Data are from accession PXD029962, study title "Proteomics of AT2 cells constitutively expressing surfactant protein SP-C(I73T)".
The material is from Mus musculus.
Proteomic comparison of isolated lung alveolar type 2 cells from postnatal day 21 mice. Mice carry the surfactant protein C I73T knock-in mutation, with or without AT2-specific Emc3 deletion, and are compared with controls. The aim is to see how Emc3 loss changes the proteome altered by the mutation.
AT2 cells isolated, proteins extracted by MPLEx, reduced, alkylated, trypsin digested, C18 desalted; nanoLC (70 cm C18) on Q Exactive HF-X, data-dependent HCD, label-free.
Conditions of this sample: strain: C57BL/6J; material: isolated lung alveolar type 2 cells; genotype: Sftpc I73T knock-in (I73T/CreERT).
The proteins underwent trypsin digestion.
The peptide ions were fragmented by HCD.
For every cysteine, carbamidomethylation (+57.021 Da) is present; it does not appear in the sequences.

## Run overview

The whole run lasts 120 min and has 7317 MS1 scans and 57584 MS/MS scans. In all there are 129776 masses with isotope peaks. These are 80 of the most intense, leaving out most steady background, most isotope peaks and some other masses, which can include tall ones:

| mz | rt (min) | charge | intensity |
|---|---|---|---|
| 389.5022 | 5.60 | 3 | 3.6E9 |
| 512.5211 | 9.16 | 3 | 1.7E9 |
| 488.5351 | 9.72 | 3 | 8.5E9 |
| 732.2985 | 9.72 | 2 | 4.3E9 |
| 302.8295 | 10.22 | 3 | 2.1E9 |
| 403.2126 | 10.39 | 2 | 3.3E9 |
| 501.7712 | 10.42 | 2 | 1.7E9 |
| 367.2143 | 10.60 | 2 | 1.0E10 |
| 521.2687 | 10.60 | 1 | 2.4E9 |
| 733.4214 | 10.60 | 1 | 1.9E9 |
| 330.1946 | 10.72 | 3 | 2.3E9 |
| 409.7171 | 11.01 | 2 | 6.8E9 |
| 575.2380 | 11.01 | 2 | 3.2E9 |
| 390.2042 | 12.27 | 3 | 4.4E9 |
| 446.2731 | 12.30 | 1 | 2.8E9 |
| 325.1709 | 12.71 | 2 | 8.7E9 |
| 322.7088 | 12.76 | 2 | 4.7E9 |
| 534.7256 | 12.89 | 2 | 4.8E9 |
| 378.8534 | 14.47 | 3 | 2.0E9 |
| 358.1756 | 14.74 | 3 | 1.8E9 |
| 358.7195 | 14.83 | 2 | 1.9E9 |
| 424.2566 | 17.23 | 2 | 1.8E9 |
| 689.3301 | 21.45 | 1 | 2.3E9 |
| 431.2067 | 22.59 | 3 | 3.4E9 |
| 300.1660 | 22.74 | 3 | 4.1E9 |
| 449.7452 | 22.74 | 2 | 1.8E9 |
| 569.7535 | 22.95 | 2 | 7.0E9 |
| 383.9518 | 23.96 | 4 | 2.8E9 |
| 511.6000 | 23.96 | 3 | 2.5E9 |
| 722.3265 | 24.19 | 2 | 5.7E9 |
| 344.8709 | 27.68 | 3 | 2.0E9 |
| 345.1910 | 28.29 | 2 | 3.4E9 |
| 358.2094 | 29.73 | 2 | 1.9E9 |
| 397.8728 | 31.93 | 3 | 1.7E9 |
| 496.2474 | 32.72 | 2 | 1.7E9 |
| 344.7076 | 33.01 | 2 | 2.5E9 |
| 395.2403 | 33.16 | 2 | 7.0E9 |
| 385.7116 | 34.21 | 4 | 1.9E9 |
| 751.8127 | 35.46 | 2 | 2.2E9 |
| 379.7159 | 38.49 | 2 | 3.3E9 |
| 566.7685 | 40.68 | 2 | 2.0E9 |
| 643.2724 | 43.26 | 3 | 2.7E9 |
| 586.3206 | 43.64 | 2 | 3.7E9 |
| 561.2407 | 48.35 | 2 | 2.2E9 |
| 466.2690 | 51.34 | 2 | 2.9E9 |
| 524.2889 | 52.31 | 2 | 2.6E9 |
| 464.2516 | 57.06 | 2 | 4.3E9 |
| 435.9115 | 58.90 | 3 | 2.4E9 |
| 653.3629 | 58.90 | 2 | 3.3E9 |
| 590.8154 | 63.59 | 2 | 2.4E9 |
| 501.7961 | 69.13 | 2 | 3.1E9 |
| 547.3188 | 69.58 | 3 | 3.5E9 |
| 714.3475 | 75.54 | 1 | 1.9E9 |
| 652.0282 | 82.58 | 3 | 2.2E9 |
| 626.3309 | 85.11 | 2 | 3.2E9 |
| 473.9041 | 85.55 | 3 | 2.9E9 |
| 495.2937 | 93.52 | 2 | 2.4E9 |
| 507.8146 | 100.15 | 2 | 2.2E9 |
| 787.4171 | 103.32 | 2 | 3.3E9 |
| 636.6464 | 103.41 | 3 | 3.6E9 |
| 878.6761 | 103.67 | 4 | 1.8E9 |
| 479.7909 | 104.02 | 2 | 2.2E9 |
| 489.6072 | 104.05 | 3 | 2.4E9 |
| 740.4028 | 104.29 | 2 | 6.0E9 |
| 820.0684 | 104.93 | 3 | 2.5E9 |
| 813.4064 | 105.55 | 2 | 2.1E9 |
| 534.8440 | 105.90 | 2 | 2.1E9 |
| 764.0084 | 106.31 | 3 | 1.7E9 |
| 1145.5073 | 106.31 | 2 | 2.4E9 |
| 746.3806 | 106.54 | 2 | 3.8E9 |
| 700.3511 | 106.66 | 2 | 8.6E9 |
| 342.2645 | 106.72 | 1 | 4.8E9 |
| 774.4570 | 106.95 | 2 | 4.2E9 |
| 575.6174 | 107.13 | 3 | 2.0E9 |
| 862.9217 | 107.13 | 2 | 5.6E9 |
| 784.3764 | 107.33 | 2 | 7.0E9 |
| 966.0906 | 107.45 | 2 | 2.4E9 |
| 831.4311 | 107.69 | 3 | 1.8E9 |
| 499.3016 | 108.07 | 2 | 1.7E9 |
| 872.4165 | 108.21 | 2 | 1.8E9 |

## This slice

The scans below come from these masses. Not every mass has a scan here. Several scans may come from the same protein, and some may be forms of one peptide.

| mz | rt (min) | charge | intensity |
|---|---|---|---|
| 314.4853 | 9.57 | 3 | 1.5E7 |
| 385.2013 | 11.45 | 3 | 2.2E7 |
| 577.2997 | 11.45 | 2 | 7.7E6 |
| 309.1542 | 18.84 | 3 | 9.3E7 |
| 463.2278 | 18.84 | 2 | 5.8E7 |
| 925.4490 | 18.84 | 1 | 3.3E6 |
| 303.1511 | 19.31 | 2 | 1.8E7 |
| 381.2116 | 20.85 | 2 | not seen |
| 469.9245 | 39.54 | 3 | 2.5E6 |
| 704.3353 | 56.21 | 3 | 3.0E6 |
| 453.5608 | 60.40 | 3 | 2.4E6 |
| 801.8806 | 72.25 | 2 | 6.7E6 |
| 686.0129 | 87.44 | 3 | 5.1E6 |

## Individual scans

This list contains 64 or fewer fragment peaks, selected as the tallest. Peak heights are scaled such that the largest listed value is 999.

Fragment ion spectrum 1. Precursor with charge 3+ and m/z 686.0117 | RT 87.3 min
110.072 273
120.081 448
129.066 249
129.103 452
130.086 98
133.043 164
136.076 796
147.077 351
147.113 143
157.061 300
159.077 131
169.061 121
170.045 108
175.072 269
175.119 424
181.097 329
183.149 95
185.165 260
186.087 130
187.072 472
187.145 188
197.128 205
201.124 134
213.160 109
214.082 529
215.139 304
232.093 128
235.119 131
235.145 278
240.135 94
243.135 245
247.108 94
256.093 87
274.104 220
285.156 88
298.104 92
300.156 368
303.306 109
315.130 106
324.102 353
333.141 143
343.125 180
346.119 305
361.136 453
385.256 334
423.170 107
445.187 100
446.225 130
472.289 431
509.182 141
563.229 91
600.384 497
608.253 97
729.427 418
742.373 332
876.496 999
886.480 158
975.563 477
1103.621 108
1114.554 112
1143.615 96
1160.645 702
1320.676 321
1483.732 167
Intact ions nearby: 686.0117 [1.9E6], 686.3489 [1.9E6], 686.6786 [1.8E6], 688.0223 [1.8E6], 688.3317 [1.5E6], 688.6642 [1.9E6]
Plausible peptides:
  SSGEIVYCGQVFEKSPLR (0.99)
From: Large ribosomal subunit protein eL20 (Rpl18a, P62717)
Matched peaks:
876.496: y7
136.076: Imm-Y
1160.645: y10
214.082: b3-H2O
600.384: y5
975.563: y8
187.072: int(GE)
361.136: b4
120.081: Imm-F
472.289: y4
175.119: y1
729.427: y6
300.156: int(GEI)
324.102: int(YC)
147.077: a2
385.256: y3
742.373: y12++
1320.676: y11
346.119: int(CGQ)
215.139: int(EI-CO)
157.061: b2-H2O
175.072: b2
185.165: int(IV-CO)
243.135: int(EI)
274.104: int(SGE)
343.125: b4-H2O
1483.732: y12
133.043: Imm-C(cam)
333.141: a4
509.182: int(YCGQ)
159.077: int(GE-CO)
186.087: int(GQ)
232.093: b3
169.061: int(GE-H2O)
213.160: int(IV)
1103.621: y9
423.170: int(VYC)
445.187: int(CGQV)
1143.615: y10-NH3
285.156: int(GQV)
256.093: int(SGE-H2O)

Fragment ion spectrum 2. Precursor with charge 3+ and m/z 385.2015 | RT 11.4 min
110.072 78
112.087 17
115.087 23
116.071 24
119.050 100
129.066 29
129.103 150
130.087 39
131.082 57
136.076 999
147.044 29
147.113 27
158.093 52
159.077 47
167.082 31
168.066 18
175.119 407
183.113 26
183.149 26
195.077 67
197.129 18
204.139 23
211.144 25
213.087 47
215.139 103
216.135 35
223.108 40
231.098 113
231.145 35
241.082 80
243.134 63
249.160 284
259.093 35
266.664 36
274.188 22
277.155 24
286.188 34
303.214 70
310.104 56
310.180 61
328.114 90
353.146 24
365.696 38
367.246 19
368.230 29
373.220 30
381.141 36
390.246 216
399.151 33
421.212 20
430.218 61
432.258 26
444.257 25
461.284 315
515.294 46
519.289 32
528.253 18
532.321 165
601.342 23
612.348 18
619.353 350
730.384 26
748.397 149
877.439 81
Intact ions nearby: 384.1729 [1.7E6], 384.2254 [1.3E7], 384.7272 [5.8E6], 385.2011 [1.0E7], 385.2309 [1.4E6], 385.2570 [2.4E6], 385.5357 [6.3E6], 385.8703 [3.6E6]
Plausible peptides:
  YIEESAASKR (0.99)
From: Mitochondrial proton/calcium exchanger protein (Letm1, Q9Z2I0)
Matched peaks:
136.076: Imm-Y
175.119: y1
619.353: y6
461.284: y4
249.160: a2
390.246: y3
532.321: y5
748.397: y7
231.098: int(EE-CO)
215.139: int(IE-CO)
877.439: y8
241.082: int(EE-H2O)
303.214: y2
243.134: int(IE)
430.218: y8-H2O++
310.180: y6++
131.082: int(SA-CO)
158.093: y1-NH3
159.077: int(SA)
515.294: y5-NH3
365.696: y7-H2O++
266.664: y5++
216.135: int(SK)
231.145: y4++
259.093: int(EE)
286.188: y2-NH3
373.220: y3-NH3
730.384: y7-H2O
444.257: y4-NH3
277.155: b2
601.342: y6-H2O
112.087: Imm-R-NH3

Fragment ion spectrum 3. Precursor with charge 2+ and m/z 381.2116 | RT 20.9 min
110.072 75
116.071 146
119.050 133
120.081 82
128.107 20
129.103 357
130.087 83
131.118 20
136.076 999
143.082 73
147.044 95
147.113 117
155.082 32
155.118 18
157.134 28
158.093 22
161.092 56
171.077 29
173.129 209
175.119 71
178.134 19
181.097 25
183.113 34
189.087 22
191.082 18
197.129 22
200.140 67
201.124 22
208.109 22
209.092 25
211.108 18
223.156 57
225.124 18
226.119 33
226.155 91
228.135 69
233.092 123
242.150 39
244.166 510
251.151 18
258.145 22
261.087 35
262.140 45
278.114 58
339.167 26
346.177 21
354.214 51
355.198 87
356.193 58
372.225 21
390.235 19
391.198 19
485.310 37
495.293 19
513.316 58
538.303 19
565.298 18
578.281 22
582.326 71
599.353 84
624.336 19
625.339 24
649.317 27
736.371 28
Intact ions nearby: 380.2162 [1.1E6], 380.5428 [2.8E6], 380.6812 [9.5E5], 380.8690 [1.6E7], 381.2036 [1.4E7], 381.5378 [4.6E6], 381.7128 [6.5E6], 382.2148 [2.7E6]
Plausible peptides: no confident match

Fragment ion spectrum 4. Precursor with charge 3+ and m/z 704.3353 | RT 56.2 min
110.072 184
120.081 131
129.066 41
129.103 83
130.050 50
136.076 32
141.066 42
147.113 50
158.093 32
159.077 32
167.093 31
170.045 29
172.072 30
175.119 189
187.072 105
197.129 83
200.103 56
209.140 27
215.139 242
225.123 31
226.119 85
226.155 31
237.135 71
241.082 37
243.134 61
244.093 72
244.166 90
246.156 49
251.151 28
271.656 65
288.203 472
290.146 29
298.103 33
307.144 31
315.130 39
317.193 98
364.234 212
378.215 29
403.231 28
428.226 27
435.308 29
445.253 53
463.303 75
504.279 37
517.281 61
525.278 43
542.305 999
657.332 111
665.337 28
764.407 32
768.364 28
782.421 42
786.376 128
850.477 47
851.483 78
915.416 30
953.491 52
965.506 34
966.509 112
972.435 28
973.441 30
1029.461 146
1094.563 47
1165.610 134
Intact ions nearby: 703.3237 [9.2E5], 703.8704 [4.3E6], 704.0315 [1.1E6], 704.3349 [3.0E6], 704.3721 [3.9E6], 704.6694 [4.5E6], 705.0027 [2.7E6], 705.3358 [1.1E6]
Plausible peptides:
  ILHVN(deam)GFNGEGGEEDPQAAR (0.90)
From: Guanine nucleotide-binding protein G(s) subunit alpha isoforms XLas (Gnas, Q6R0H7)
Matched peaks:
542.305: y5
364.234: b3
175.119: y1
110.072: Imm-H
1029.461: y10
120.081: Imm-F
786.376: y7
657.332: y6
187.072: int(GE)
317.193: y3
226.119: int(PQ)
463.303: b4
244.093: int(GEG)
237.135: int(HV)
271.656: y5++
200.103: int(QA)
445.253: y4
953.491: b9
246.156: y2
525.278: y5-NH3
782.421: b7
159.077: int(GE-CO)
764.407: b7-H2O
158.093: y1-NH3
973.441: y9 13C
172.072: int(NG)
915.416: y8
435.308: a4
972.435: y9
251.151: int(LH)
768.364: y7-H2O
428.226: y4-NH3
209.140: int(HV-CO)

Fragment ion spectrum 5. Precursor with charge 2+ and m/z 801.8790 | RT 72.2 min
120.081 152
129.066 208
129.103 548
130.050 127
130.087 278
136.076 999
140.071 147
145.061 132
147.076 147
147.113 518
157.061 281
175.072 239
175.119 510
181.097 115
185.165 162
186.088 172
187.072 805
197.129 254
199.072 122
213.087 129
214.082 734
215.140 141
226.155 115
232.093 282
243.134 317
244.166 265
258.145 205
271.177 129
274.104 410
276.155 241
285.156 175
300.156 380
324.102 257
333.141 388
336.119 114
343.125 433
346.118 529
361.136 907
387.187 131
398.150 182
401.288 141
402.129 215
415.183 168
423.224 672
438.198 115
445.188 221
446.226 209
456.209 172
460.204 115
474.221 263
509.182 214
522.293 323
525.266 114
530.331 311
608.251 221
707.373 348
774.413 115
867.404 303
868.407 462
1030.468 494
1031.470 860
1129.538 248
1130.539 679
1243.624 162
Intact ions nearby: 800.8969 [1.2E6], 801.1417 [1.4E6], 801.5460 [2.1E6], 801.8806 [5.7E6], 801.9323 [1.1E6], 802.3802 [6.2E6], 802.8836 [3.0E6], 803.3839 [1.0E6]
Compared with scan 1, the neutral mass is about 453.27 Da lighter. Shared peaks include that scan's b2, b3 and b4. Shifted by that mass: that scan's y5 to 147.113 (y1 here), y6 to 276.155 (y2 here), y7 to 423.224 (y3 here), y8 to 522.293 (y4 here), y10 to 707.373 (y6 here).
Plausible peptides:
  SSGEIVYCGQVFEK (0.99)
From: Large ribosomal subunit protein eL20 (Rpl18a, P62717)
Matched peaks:
136.076: Imm-Y
361.136: b4
187.072: int(GE)
214.082: b3-H2O
423.224: y3
129.103: y1-H2O
346.118: int(CGQ)
147.113: y1
1030.468: y8
343.125: b4-H2O
274.104: int(SGE)
333.141: a4
300.156: int(GEI)
707.373: y6
522.293: y4
243.134: int(EI)
867.404: y7
232.093: b3
157.061: b2-H2O
130.087: y1-NH3
474.221: b5
324.102: int(YC)
1129.538: y9
276.155: y2
175.072: b2
445.188: int(CGQV)
509.182: int(YCGQ)
446.226: a5
258.145: y2-H2O
285.156: int(GQV)
186.088: int(GQ)
456.209: b5-H2O
120.081: Imm-F
147.076: a2
215.140: int(EI-CO)
145.061: int(SG)
387.187: int(SGEI)

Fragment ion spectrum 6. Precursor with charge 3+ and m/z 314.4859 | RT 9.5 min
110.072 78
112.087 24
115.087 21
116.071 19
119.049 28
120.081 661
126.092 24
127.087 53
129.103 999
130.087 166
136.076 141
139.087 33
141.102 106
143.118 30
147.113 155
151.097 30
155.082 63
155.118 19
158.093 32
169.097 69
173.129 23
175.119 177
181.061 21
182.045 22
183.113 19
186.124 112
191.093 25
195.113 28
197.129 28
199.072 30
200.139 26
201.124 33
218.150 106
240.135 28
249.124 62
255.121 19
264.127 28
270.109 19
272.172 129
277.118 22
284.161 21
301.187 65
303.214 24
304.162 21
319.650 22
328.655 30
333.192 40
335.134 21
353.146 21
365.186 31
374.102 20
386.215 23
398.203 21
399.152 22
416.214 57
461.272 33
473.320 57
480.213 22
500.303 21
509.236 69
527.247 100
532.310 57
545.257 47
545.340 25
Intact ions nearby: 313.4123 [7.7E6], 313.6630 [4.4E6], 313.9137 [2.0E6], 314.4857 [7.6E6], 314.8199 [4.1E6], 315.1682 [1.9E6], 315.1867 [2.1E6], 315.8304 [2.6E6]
Plausible peptides:
  GKFEDM(ox)AK (0.99)
From: High mobility group protein B1 (Hmgb1, P63158)
Matched peaks:
129.103: y1-H2O
120.081: Imm-F
130.087: y1-NH3
147.113: y1
186.124: b2
218.150: y2
169.097: b2-NH3
301.187: y3-CH4SO
416.214: y4-CH4SO
545.257: y5-CH4SO
333.192: b3
201.124: y2-NH3
158.093: b3-H2O++
365.186: y3
200.139: y2-H2O
480.213: y4

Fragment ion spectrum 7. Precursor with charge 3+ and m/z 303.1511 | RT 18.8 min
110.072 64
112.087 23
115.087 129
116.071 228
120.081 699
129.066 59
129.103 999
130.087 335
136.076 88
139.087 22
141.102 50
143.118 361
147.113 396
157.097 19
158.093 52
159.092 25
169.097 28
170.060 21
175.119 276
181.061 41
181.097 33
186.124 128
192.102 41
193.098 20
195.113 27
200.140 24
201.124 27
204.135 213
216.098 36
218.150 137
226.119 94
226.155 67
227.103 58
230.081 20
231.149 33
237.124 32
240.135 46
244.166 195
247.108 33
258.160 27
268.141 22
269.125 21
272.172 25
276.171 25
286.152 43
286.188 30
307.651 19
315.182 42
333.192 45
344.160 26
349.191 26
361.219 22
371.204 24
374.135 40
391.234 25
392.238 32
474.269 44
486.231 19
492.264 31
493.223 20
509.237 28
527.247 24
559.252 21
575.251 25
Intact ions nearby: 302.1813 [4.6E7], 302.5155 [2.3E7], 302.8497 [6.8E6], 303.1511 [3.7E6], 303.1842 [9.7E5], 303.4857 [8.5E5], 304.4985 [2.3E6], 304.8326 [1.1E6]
Compared with scan 6, this peptide measures about 34.00 Da lighter. Recurring here: scan 6's b2, b3, y1 and y2.
Plausible peptides:
  GKFED(-h2o)MAK (0.55)
  GKFE(-h2o)DMAK (0.35)
Positional isomers that this scan does not fully resolve.
From: High mobility group protein B1 (Hmgb1, P63158)
Matched peaks, taking the likeliest candidate:
129.103: y1-H2O
120.081: Imm-F
147.113: y1
130.087: y1-NH3
218.150: y2
186.124: b2
158.093: b3-H2O++
333.192: b3
315.182: b3-H2O
374.135: int(FED(-h2o))
169.097: b2-NH3
201.124: y2-NH3
349.191: y3
575.251: y5
200.140: y2-H2O
559.252: b5

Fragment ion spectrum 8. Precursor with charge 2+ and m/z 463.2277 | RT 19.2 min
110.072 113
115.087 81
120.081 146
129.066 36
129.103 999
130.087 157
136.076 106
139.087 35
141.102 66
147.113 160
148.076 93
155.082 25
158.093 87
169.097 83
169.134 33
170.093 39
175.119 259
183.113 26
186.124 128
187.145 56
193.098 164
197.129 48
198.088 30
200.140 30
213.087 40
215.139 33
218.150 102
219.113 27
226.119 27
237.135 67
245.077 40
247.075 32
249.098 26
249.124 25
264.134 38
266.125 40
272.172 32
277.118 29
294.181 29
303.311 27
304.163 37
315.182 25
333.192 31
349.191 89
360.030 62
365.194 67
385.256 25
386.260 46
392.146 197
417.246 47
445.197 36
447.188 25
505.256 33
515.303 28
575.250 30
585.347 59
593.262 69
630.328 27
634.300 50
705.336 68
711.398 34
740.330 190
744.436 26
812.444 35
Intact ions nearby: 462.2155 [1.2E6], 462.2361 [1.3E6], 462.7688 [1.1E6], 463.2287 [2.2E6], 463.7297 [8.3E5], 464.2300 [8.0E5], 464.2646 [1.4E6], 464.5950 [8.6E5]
Relative to scan 6, the neutral mass is about 16.00 Da lighter. Shared peaks include that scan's b2, b3, y1 and y2. Moved by the same mass: that scan's y3 to 349.191.
Plausible peptides:
  GKFEDMAK (0.95)
From: High mobility group protein B1 (Hmgb1, P63158)
Matched peaks:
129.103: y1-H2O
392.146: int(FED)
740.330: y6
147.113: y1
130.087: y1-NH3
120.081: Imm-F
186.124: b2
218.150: y2
349.191: y3
169.097: b2-NH3
593.262: y5
333.192: b3
200.140: y2-H2O
575.250: y5-H2O
447.188: y4-NH3
315.182: b3-H2O

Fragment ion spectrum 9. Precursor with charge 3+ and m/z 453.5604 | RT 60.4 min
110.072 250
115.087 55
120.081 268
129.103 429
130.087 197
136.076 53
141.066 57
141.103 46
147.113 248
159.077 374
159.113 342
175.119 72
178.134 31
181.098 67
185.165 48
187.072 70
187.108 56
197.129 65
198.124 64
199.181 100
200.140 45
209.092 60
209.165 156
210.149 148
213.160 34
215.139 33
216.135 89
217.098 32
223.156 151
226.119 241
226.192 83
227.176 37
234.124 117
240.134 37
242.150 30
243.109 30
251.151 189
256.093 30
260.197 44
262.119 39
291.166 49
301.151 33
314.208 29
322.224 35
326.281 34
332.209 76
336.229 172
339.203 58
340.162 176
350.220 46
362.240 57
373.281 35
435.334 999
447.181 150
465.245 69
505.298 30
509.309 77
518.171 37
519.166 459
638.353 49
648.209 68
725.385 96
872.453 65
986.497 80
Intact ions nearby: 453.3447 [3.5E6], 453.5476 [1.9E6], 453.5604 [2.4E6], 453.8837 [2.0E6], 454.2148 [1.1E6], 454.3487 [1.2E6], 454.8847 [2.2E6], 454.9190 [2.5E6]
Plausible peptides:
  DASVNFSEFSKK (0.99)
From: High mobility group protein B1 (Hmgb1, P63158)
Matched peaks:
129.103: y1-H2O
159.077: a2
120.081: Imm-F
147.113: y1
130.087: y1-NH3
725.385: y6
986.497: y8
509.309: y4
187.072: b2
872.453: y7
362.240: y3
638.353: y5
301.151: int(SVN)
256.093: b3-H2O

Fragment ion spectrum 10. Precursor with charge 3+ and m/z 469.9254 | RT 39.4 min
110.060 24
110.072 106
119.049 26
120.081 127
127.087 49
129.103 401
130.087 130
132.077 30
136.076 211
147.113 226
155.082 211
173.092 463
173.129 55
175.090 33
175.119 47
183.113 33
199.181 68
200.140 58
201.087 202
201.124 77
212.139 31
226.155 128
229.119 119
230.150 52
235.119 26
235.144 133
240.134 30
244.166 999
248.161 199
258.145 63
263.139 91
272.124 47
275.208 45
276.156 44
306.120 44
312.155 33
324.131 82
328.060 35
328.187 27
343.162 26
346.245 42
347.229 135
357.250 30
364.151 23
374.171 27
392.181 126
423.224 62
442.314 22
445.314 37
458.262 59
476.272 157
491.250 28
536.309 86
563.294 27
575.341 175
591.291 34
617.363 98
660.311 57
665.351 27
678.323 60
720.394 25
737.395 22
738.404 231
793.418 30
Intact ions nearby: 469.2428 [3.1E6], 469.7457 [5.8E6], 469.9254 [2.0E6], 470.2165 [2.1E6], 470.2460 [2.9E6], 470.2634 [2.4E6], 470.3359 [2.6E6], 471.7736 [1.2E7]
Plausible peptides:
  GEHPGLSIGDVAKK (0.90)
From: High mobility group protein B1 (Hmgb1, P63158)
Matched peaks:
129.103: y1-H2O
147.113: y1
130.087: y1-NH3
110.072: Imm-H
617.363: y6
324.131: b3
678.323: b7
660.311: b7-H2O
275.208: y2
306.120: b3-H2O
346.245: y3
445.314: y4
591.291: b6
563.294: a6

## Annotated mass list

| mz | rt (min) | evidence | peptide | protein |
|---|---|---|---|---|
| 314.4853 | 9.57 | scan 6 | GKFEDM(ox)AK | Hmgb1 |
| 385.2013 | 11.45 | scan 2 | YIEESAASKR | Letm1 |
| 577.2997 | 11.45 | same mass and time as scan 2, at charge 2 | YIEESAASKR | Letm1 |
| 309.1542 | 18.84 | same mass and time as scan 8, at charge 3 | GKFEDMAK | Hmgb1 |
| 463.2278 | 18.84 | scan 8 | GKFEDMAK | Hmgb1 |
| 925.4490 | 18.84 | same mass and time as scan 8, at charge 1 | GKFEDMAK | Hmgb1 |
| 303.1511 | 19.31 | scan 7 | GKFED(-h2o)MAK (site uncertain) | Hmgb1 |
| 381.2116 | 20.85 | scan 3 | unknown | - |
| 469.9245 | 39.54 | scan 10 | GEHPGLSIGDVAKK | Hmgb1 |
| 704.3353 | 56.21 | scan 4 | ILHVN(deam)GFNGEGGEEDPQAAR | Gnas |
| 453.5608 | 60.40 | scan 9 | DASVNFSEFSKK | Hmgb1 |
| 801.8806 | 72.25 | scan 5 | SSGEIVYCGQVFEK | Rpl18a |
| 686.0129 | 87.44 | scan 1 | SSGEIVYCGQVFEKSPLR | Rpl18a |

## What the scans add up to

- Scans 1 and 5: 2 peptides of Large ribosomal subunit protein eL20 (Rpl18a, P62717). These scans cover residues 57-74 of its 176 residues.
- Scans 6, 7, 8, 9 and 10: 3 peptides of High mobility group protein B1 (Hmgb1, P63158). These scans cover residues 33-44, 58-65 and 115-128 of its 215 residues.